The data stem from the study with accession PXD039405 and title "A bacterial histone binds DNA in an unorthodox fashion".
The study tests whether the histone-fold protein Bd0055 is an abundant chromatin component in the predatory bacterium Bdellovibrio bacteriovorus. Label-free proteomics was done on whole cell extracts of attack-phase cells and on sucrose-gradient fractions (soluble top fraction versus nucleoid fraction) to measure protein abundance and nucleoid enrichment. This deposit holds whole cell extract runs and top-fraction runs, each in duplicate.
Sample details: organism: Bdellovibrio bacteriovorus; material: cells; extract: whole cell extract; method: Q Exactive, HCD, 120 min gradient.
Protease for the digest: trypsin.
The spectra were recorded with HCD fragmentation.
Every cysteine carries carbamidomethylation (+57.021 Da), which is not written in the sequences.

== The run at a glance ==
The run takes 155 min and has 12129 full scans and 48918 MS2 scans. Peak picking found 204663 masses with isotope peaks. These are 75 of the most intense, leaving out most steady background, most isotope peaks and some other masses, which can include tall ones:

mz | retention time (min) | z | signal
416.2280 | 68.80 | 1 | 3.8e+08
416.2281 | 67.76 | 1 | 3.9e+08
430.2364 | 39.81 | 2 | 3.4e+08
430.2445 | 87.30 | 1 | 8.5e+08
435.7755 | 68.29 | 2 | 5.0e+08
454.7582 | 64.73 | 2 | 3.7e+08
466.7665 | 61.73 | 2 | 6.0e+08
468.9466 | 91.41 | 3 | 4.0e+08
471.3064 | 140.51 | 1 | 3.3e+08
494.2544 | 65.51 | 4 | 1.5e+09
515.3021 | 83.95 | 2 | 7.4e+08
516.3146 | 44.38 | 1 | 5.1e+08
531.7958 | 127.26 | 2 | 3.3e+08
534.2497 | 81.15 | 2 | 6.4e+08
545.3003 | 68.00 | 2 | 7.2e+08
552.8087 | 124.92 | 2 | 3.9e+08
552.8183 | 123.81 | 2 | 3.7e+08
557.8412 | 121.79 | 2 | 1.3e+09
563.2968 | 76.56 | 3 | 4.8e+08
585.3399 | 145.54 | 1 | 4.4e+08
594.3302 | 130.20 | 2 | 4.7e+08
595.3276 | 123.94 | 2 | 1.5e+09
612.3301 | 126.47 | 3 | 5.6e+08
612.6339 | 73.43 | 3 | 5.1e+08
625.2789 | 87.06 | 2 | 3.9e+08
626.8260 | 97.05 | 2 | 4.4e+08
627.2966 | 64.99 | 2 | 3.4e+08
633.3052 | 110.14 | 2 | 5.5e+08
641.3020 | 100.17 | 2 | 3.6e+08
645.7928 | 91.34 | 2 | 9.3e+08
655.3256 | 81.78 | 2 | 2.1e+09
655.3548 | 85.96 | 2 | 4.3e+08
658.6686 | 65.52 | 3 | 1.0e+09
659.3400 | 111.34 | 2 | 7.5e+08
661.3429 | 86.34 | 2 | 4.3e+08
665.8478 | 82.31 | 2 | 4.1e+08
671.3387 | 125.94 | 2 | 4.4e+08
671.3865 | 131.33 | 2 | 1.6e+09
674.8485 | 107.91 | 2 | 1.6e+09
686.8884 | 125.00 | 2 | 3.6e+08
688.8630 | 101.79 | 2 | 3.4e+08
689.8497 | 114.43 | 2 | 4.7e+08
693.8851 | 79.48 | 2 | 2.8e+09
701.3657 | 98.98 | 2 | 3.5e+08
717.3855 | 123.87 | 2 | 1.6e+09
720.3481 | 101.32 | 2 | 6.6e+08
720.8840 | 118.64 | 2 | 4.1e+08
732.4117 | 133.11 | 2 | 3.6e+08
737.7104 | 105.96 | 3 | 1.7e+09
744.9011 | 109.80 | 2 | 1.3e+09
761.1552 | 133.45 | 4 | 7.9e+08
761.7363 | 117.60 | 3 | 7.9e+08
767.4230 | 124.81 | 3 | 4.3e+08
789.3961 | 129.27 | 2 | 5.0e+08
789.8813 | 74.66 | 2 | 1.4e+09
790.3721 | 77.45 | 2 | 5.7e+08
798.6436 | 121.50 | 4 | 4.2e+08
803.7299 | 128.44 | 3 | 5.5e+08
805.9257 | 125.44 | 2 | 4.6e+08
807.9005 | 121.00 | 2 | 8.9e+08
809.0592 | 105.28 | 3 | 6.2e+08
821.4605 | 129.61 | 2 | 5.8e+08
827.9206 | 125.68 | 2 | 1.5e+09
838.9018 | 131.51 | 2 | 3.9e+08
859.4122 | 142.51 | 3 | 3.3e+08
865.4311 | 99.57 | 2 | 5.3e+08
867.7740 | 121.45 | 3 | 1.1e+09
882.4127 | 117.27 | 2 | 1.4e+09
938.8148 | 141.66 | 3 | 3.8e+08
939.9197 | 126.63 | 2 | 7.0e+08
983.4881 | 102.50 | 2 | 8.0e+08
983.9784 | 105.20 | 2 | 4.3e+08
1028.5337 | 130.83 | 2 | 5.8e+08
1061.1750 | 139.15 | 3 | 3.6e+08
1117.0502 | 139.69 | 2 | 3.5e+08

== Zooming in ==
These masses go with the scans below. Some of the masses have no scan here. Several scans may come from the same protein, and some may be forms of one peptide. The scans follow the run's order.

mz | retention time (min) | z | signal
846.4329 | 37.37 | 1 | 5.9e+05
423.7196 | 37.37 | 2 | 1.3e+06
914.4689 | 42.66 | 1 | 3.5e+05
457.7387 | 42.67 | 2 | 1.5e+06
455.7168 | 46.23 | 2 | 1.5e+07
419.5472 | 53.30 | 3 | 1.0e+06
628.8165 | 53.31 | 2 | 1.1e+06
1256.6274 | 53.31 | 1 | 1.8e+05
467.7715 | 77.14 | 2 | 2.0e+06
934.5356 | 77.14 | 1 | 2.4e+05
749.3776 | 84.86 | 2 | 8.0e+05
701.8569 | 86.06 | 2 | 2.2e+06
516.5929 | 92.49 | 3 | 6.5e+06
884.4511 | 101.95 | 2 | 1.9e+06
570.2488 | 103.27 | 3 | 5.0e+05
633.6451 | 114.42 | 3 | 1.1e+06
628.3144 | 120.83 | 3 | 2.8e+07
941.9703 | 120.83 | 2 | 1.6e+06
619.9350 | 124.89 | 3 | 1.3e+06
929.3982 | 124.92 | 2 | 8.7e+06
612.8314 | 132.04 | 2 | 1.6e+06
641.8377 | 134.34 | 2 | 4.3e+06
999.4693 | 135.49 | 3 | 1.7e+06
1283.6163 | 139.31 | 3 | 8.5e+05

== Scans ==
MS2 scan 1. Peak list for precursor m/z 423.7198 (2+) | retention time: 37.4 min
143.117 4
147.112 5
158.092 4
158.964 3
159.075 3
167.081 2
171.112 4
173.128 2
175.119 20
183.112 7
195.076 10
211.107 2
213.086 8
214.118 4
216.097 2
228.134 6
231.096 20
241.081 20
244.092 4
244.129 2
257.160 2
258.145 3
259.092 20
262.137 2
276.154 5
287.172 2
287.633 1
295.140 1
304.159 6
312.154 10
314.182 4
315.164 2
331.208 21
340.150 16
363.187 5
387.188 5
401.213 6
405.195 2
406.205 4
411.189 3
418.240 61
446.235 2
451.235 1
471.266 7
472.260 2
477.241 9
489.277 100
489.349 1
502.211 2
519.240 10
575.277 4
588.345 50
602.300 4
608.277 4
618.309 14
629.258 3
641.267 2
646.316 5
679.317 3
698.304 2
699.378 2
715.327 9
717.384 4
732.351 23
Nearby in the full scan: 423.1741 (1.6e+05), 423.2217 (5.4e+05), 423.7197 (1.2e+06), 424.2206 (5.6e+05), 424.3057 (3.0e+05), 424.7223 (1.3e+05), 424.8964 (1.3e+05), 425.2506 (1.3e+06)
Marked peaks: 175.12 is y1, 331.21 is y3, 418.24 is y4, 489.28 is y5, 588.35 is y6, 717.38 is y7, 259.09 is b2, 158.09 is y1-NH3, 257.16 is y2-NH3, 314.18 is y3-NH3, 401.21 is y4-NH3, 471.27 is y5-H2O, 699.38 is y7-H2O, 241.08 is b2-H2O, 340.15 is b3-H2O, 411.19 is b4-H2O, 231.10 is a2, 143.12 is internal-VA-CO, 159.08 is internal-AS, 171.11 is internal-VA, 216.10 is internal-ASG, 244.13 is internal-SGV, 258.15 is internal-VAS, 315.16 is internal-VASG, 387.19 is internal-EVAS
Best candidate: EEVASGVR (very high, 99%)
Probably mixed in: AEHAAQALASGSR (3+), giving 406.21 is y4, 477.24 is y5, 608.28 is b6, 679.32 is b7

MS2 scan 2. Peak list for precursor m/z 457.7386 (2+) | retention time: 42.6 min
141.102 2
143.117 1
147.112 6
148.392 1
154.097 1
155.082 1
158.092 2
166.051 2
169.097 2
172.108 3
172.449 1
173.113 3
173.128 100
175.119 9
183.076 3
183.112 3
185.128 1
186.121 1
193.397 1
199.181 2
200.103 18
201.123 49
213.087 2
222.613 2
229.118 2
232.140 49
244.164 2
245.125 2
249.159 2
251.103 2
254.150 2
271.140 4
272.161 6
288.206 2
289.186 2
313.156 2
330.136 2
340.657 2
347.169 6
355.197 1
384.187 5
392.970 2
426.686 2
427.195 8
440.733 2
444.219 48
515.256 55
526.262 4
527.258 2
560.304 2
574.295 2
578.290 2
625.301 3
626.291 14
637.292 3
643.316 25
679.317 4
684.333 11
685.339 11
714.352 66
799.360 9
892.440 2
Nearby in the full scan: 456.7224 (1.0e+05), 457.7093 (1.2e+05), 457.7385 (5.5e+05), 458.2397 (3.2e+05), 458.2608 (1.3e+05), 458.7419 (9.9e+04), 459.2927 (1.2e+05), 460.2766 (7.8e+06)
Marked peaks: 175.12 is y1, 232.14 is y2, 347.17 is y3, 444.22 is y4, 222.61 is y4 2+, 515.26 is y5, 643.32 is y6, 714.35 is y7, 201.12 is b2, 272.16 is b3, 158.09 is y1-NH3, 427.20 is y4-NH3, 625.30 is y6-H2O, 626.29 is y6-NH3, 313.16 is y6-H2O 2+, 183.11 is b2-H2O, 254.15 is b3-H2O, 173.13 is a2, 244.16 is a3, 141.10 is internal-AP-CO, 169.10 is internal-AP, 172.11 is internal-AQ-CO, 185.13 is internal-LA, 200.10 is internal-AQ, 213.09 is internal-PD, 271.14 is internal-AQA
Best candidate: SLAQAPDGR (very high, 99%)

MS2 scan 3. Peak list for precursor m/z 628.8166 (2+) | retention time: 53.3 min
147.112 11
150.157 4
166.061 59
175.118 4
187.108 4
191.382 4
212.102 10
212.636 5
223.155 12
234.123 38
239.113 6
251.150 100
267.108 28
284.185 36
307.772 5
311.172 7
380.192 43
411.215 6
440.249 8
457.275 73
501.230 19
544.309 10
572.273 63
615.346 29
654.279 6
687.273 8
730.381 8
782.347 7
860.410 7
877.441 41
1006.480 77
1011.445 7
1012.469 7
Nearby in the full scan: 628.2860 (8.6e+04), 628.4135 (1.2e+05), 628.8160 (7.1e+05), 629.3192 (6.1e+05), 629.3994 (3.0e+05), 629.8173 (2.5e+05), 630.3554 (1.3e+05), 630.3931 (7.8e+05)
Marked peaks: 147.11 is y1, 457.28 is y4, 544.31 is y5, 615.35 is y6, 877.44 is y8, 1006.48 is y9, 572.27 is y10 2+, 251.15 is b2, 380.19 is b3, 1011.45 is b9, 440.25 is y4-NH3, 860.41 is y8-NH3, 782.35 is b7-H2O, 223.16 is a2, 212.10 is internal-PN, 239.11 is internal-HE-CO, 267.11 is internal-HE, 311.17 is internal-PNV
Best candidate: IHEFDASPNVK (very high, 99%)

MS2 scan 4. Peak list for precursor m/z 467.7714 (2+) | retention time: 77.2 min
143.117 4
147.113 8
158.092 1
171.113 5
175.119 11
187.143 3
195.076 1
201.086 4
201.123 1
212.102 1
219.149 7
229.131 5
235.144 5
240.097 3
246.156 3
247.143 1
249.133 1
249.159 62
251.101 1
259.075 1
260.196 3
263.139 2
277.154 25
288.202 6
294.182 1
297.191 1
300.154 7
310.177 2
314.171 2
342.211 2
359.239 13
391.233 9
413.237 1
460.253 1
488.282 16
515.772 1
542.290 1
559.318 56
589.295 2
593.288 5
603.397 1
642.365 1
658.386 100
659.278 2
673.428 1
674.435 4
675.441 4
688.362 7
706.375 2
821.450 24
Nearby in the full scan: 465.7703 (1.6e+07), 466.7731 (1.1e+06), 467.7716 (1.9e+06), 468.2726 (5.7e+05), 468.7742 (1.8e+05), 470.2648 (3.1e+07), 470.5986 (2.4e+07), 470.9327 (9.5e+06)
Marked peaks: 175.12 is y1, 246.16 is y2, 359.24 is y3, 488.28 is y4, 559.32 is y5, 658.39 is y6, 821.45 is y7, 277.15 is b2, 158.09 is y1-NH3, 229.13 is y2-NH3, 342.21 is y3-NH3, 542.29 is y5-NH3, 249.16 is a2, 143.12 is internal-VA-CO, 171.11 is internal-VA, 201.09 is internal-AE, 235.14 is internal-YV-CO, 263.14 is internal-YV, 300.15 is internal-VAE, 314.17 is internal-AEI, 413.24 is internal-VAEI
Best candidate: LYVAEIAR (very high, 99%)

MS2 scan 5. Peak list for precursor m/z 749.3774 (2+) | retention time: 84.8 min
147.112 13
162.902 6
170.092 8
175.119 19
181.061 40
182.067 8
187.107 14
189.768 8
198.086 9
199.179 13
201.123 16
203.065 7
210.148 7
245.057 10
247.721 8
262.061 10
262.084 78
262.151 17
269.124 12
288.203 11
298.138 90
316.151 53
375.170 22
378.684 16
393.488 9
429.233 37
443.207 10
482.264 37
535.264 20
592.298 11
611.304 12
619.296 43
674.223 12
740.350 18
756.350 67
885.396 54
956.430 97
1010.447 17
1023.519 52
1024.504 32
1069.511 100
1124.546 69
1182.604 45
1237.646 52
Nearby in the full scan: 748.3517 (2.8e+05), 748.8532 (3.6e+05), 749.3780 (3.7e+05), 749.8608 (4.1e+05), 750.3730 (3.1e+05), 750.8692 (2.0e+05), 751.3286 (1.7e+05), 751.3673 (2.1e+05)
Marked peaks: 175.12 is y1, 619.30 is y5, 756.35 is y6, 378.68 is y6 2+, 885.40 is y7, 443.21 is y7 2+, 956.43 is y8, 1069.51 is y9, 535.26 is y9 2+, 1182.60 is y10, 203.07 is b2, 316.15 is b3, 429.23 is b4, 1023.52 is b10, 298.14 is b3-H2O, 201.12 is internal-SI
Best candidate: DSIILAEHGSWNR (very high, 99%)
Probably mixed in: NM(+15.99)LTGQNLESTFK (2+), giving 147.11 is y1, 262.08 is b2, 375.17 is b3, 482.26 is y4, 611.30 is y5, 1237.65 is y11

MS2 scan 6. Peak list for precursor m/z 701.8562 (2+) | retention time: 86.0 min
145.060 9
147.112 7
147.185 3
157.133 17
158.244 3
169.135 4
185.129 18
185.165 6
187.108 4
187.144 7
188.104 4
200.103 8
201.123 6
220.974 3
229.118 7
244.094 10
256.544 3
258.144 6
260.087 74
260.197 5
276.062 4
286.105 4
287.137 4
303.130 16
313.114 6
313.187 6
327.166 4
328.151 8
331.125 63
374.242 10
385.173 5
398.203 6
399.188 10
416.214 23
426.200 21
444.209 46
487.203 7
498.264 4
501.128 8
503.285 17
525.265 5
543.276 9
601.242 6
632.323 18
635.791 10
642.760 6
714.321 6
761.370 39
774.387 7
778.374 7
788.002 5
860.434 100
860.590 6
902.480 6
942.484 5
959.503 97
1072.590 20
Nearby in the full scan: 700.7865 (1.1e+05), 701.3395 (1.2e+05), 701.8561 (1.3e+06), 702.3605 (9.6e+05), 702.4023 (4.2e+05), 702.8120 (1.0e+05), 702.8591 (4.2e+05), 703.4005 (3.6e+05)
Marked peaks: 147.11 is y1, 260.20 is y2, 374.24 is y3, 503.29 is y4, 632.32 is y5, 761.37 is y6, 860.43 is y7, 959.50 is y8, 1072.59 is y9, 145.06 is b2, 260.09 is b3, 331.13 is b4, 444.21 is b5, 543.28 is b6, 942.48 is y8-NH3, 313.11 is b4-H2O, 426.20 is b5-H2O, 525.27 is b6-H2O, 303.13 is a4, 416.21 is a5, 157.13 is internal-AL-CO, 185.13 is internal-AL, 201.12 is internal-VE-CO, 229.12 is internal-VE, 244.09 is internal-EN, 487.20 is internal-VEEE
Best candidate: SGDALVVEEENLK (very high, 99%)

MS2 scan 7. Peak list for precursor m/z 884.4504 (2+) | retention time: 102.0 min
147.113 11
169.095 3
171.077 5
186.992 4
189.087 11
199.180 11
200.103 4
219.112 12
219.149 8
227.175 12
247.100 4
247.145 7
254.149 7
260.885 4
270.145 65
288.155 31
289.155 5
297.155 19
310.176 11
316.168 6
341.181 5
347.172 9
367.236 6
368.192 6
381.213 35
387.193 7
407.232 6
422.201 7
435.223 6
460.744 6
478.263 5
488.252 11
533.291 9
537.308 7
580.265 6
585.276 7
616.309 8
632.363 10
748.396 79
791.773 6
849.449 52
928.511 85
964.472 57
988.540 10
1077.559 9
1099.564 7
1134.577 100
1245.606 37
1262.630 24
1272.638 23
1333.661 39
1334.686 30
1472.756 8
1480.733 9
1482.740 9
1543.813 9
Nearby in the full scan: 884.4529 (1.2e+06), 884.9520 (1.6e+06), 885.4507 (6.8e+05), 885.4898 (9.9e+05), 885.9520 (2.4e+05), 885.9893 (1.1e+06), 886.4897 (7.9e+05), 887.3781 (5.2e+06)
Marked peaks: 147.11 is y1, 310.18 is y2, 381.21 is y3, 537.31 is y5, 748.40 is y7, 849.45 is y8, 964.47 is y9, 1077.56 is y10, 1134.58 is y11, 1262.63 is y12, 1333.66 is y13, 1480.73 is y14, 189.09 is b2, 288.16 is b3, 435.22 is b4, 1245.61 is y12-NH3, 171.08 is b2-H2O, 270.15 is b3-H2O, 488.25 is b5-H2O, 616.31 is b6-H2O, 407.23 is a4, 200.10 is internal-AQ, 219.11 is internal-FA, 219.15 is internal-VF-CO, 247.15 is internal-VF, 347.17 is internal-FAQ, 368.19 is internal-PNGV
Best candidate: TSVFAQGLDTPNGVAYK (very high, 99%)

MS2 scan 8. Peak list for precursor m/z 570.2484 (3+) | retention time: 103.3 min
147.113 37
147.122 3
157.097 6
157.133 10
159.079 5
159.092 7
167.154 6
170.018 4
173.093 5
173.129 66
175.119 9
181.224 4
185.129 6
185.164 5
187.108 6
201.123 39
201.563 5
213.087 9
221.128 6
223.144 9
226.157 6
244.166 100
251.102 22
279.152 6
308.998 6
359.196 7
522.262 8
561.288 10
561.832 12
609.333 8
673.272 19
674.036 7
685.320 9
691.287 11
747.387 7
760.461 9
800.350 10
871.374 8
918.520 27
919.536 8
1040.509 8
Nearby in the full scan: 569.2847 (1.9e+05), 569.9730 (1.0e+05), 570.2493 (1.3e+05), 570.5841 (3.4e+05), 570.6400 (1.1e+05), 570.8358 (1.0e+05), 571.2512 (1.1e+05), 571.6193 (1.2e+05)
Marked peaks: 147.11 is y1, 244.17 is y2, 359.20 is y3, 522.26 is y4, 685.32 is y5, 800.35 is y6, 871.37 is y7, 691.29 is b6, 226.16 is y2-H2O, 673.27 is b6-H2O
Best candidate: SMHTFSFADYYDPK (very high, 99%)

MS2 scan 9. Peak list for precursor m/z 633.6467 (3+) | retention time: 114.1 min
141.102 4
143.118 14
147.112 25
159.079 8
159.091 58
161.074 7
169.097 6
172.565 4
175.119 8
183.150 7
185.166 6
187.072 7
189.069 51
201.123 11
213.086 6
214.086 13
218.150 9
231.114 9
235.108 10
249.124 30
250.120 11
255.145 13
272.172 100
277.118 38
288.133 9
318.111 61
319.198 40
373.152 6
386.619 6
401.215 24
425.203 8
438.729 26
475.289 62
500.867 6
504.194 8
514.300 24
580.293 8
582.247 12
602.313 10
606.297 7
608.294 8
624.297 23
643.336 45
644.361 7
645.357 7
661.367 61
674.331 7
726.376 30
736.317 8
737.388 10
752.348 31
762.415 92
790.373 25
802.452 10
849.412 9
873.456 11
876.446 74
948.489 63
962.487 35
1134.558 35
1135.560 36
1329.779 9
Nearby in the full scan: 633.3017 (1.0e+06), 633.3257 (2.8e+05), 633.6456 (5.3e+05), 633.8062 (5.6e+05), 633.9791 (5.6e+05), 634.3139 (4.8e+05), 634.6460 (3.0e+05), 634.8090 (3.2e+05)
Marked peaks: 175.12 is y1, 272.17 is y2, 401.22 is y3, 514.30 is y4, 643.34 is y5, 790.37 is y6, 608.29 is b5, 752.35 is b7, 849.41 is b8, 425.20 is b8 2+, 962.49 is b9, 255.15 is y2-NH3, 726.38 is y6-CH4SO, 143.12 is a2, 159.09 is W immonium
Best candidate: GIWNHGSPLFM(+15.99)EIEPR (very high, 99%)
Probably mixed in: MGEWTWGVTAK (2+), giving 147.11 is y1, 189.07 is b2, 218.15 is y2, 318.11 is b3, 319.20 is y3, 475.29 is y5, 504.19 is b4, 661.37 is y6, 762.42 is y7, 948.49 is y8, 1134.56 is y10

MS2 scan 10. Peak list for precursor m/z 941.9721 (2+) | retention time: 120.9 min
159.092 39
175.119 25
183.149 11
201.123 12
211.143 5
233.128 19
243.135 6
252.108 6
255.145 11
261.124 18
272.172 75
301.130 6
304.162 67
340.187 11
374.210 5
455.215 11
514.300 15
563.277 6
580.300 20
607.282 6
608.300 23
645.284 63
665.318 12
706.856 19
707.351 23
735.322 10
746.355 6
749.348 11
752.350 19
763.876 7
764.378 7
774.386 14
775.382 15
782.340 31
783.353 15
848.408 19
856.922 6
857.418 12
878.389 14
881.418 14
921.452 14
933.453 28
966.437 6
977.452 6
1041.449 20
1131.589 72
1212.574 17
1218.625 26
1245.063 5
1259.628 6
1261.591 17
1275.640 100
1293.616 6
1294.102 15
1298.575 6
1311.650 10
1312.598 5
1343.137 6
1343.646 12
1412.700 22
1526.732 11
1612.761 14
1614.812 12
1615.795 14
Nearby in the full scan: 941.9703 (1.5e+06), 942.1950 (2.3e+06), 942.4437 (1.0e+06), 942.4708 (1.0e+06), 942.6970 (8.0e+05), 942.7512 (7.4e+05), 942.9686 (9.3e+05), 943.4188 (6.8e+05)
Relative to scan 9, the neutral mass is about 15.99 Da lighter. Shared peaks include that scan's b5, b7, y1, y2 and y4. Shifted by that mass: scan 9's y6 to 774.39.
Marked peaks: 175.12 is y1, 272.17 is y2, 514.30 is y4, 774.39 is y6, 921.45 is y7, 1131.59 is y9, 1218.63 is y10, 1275.64 is y11, 1412.70 is y12, 706.86 is y12 2+, 1526.73 is y13, 763.88 is y13 2+, 856.92 is y14 2+, 608.30 is b5, 665.32 is b6, 752.35 is b7, 255.15 is y2-NH3, 848.41 is y14-NH3 2+, 735.32 is b7-NH3, 580.30 is a5, 933.45 is prec-NH3 2+, 183.15 is internal-PL-CO, 211.14 is internal-PL, 243.14 is internal-EI, 252.11 is internal-NH, 301.13 is internal-WN, 340.19 is internal-IEP, 159.09 is W immonium, 764.38 is y13 2+ M+1, 857.42 is y14 2+ M+1
Best candidate: GIWNHGSPLFMEIEPR (very high, 99%)

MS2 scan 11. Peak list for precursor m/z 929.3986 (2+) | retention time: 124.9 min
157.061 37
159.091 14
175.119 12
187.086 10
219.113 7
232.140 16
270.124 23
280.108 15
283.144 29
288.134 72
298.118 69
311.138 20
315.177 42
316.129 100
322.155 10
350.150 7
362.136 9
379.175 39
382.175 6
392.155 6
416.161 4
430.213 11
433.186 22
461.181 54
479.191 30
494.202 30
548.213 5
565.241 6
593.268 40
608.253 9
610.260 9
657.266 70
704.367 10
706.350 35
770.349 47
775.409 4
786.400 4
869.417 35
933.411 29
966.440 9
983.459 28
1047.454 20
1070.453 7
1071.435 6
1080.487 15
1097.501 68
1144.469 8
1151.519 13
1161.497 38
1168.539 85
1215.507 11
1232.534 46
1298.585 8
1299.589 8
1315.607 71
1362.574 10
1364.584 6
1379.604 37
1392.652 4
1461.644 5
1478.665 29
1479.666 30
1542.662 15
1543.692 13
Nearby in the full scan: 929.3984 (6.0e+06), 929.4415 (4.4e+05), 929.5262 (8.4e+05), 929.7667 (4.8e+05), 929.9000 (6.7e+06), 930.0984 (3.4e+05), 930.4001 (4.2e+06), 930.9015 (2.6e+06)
Marked peaks: 175.12 is y1, 232.14 is y2, 379.18 is y3, 494.20 is y4, 657.27 is y5, 770.35 is y6, 933.41 is y7, 1047.45 is y8, 1161.50 is y9, 1232.53 is y10, 1379.60 is y11, 1542.66 is y12, 316.13 is b2, 479.19 is b3, 1364.58 is b10, 315.18 is y3-CH4SO, 593.27 is y5-CH4SO, 706.35 is y6-CH4SO, 869.42 is y7-CH4SO, 983.46 is y8-CH4SO, 1097.50 is y9-CH4SO, 1144.47 is y9-NH3, 1168.54 is y10-CH4SO, 1215.51 is y10-NH3, 1315.61 is y11-CH4SO, 1362.57 is y11-NH3, 1478.67 is y12-CH4SO, 298.12 is b2-H2O, 461.18 is b3-H2O, 608.25 is b4-H2O, 288.13 is a2, 219.11 is internal-FA, 283.14 is internal-YF-CO, 311.14 is internal-YF, 322.16 is internal-WY-CO, 350.15 is internal-WY, 382.18 is internal-YFA, 392.16 is internal-NNY, 159.09 is W immonium, 1479.67 is y12-CH4SO M+1
Best candidate: EWYFANNYIYDM(+15.99)GR (very high, 99%)

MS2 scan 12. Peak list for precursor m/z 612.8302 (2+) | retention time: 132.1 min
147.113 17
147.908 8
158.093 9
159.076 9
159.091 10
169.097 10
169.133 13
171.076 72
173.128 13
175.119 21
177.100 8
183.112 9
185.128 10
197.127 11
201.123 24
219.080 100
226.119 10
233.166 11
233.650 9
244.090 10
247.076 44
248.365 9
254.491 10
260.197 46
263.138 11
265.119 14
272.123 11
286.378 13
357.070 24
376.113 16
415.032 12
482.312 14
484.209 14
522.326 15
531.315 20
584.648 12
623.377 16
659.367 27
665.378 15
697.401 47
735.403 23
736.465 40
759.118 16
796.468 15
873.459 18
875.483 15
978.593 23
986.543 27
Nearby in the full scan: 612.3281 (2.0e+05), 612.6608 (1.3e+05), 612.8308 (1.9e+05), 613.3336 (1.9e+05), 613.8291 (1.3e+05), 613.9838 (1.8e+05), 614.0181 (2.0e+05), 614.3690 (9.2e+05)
Marked peaks: 147.11 is y1, 260.20 is y2, 522.33 is y4, 623.38 is y5, 736.47 is y6, 978.59 is y8, 247.08 is b2, 376.11 is b3, 219.08 is a2
Best candidate: DMEIITYVLK (very high, 99%)

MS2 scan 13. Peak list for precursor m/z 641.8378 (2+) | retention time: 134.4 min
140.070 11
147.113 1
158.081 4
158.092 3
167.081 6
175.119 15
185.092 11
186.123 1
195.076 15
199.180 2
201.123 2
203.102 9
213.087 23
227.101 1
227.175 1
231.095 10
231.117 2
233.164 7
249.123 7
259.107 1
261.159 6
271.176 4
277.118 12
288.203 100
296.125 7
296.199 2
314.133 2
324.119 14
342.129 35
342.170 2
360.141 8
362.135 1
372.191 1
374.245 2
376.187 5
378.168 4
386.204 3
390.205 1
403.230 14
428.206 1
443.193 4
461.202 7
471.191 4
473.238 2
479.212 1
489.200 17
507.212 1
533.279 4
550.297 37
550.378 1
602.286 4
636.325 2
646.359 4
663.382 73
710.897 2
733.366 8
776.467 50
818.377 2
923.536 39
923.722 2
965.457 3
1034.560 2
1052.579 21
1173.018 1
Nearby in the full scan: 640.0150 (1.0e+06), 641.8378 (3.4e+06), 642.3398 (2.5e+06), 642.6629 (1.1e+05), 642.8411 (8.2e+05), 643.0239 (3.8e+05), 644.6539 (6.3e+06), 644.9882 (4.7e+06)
Marked peaks: 175.12 is y1, 288.20 is y2, 403.23 is y3, 550.30 is y4, 663.38 is y5, 776.47 is y6, 923.54 is y7, 1052.58 is y8, 231.10 is b2, 360.14 is b3, 507.21 is b4, 158.09 is y1-NH3, 271.18 is y2-NH3, 386.20 is y3-NH3, 646.36 is y5-NH3, 1034.56 is y8-H2O, 213.09 is b2-H2O, 342.13 is b3-H2O, 489.20 is b4-H2O, 602.29 is b5-H2O, 203.10 is a2, 479.21 is a4, 199.18 is internal-LL-CO, 227.18 is internal-LL, 233.16 is internal-FL-CO, 249.12 is internal-EF-CO, 259.11 is internal-EF-H2O, 261.16 is internal-FL, 277.12 is internal-EF, 372.19 is internal-EFL-H2O, 374.25 is internal-FLL, 376.19 is internal-LFD, 378.17 is internal-TEF, 390.21 is internal-EFL
Best candidate: ETEFLLFDLR (very high, 99%)

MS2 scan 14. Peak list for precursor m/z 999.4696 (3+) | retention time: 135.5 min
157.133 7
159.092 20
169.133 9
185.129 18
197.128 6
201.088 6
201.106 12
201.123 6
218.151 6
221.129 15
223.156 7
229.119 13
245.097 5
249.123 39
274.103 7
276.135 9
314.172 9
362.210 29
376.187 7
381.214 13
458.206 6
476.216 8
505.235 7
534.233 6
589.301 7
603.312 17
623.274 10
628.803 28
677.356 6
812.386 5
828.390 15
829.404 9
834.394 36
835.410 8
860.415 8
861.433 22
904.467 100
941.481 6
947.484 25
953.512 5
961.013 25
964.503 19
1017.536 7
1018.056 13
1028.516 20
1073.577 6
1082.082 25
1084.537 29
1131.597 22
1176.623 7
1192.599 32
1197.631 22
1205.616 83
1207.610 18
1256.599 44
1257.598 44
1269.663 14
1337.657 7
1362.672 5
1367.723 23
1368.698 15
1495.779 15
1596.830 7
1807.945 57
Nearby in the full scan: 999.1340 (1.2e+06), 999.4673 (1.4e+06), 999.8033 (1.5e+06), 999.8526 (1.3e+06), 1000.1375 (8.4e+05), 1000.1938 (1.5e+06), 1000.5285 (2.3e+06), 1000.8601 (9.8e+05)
Marked peaks: 218.15 is y2, 381.21 is y3, 828.39 is y7, 941.48 is y8, 1028.52 is y9, 1256.60 is y11, 628.80 is y11 2+, 201.12 is y2-NH3, 1192.60 is y11-CH4SO, 159.09 is W immonium, 1257.60 is y11 M+1
Best candidate: QSTWYMGLGTDIDTGLPMSLSM(+15.99)NVYAK at M+1 (low, 60%)

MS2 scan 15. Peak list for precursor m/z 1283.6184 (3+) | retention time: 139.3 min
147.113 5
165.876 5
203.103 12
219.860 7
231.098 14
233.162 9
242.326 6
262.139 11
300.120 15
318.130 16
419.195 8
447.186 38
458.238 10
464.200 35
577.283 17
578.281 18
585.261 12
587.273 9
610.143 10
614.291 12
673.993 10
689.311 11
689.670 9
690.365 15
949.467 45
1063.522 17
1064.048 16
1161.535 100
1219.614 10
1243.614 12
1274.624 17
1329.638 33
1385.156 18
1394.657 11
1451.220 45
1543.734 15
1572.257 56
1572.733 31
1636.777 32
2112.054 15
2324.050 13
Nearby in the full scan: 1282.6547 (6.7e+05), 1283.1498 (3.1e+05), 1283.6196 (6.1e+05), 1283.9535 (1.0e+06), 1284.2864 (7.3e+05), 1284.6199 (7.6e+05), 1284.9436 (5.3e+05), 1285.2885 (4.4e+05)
Marked peaks: 147.11 is y1, 262.14 is y2, 464.20 is y4, 577.28 is y5, 690.37 is y6, 949.47 is y9, 1161.54 is y11, 1274.62 is y12, 1243.61 is y23 2+, 1329.64 is y25 2+, 231.10 is b2, 318.13 is b3, 578.28 is b5, 1636.78 is b30 2+, 1385.16 is y26-NH3 2+, 300.12 is b3-H2O, 447.19 is b4-H2O, 689.31 is b6-H2O, 203.10 is a2
Best candidate: TESFIEGWLQGDSSWGRPVDVEVLPDGAMLISDDK (high, 90%)

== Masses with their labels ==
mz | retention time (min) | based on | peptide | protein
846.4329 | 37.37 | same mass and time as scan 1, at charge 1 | EEVASGVR | sndH
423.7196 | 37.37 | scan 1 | EEVASGVR | sndH
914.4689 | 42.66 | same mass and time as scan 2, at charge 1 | SLAQAPDGR | sndH
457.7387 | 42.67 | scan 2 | SLAQAPDGR | sndH
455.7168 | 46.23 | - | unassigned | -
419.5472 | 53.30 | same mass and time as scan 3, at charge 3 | IHEFDASPNVK | sndH
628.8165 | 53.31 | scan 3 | IHEFDASPNVK | sndH
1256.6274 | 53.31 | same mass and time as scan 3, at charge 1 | IHEFDASPNVK | sndH
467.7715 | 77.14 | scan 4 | LYVAEIAR | sndH
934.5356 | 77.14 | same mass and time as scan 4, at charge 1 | LYVAEIAR | sndH
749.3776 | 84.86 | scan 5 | DSIILAEHGSWNR | sndH
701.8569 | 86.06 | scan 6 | SGDALVVEEENLK | Putative Pirin-related protein (Q6MID5)
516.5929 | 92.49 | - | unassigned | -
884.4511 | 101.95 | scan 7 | TSVFAQGLDTPNGVAYK | sndH
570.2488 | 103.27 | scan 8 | SMHTFSFADYYDPK | Putative Pirin-related protein (Q6MID5)
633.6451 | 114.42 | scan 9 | GIWNHGSPLFM(+15.99)EIEPR | tsx
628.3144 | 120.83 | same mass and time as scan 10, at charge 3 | GIWNHGSPLFMEIEPR | tsx
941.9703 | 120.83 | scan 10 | GIWNHGSPLFMEIEPR | tsx
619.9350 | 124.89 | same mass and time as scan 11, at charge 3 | EWYFANNYIYDM(+15.99)GR | tsx
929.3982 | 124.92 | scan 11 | EWYFANNYIYDM(+15.99)GR | tsx
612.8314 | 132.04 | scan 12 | DMEIITYVLK | Putative Pirin-related protein (Q6MID5)
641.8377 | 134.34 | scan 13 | ETEFLLFDLR | Putative Pirin-related protein (Q6MID5)
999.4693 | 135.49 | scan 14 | QSTWYMGLGTDIDTGLPMSLSM(+15.99)NVYAK at M+1 (uncertain) | tsx, if the peptide is right
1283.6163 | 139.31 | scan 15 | TESFIEGWLQGDSSWGRPVDVEVLPDGAMLISDDK | sndH

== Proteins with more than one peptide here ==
- Scans 1, 2, 3, 4, 5, 7 and 15: 7 peptides of L-sorbosone dehydrogenase (sndH, Q6MP75). These scans cover residues 46-54, 73-89, 93-111, 174-181, 278-290 and 311-345 of its 357 residues.
- Scans 6, 8, 12 and 13: 4 peptides of Putative Pirin-related protein (Bd3227, Q6MID5). These scans cover residues 21-34, 62-71, 205-217 and 223-232 of its 232 residues.
- Scans 9, 10 and 11: 2 peptides of Nucleoside-specific channel-forming protein Tsx (tsx, P0A928, Escherichia coli). These scans cover residues 90-105 and 123-136 of its 294 residues. Scan 14 may belong here too.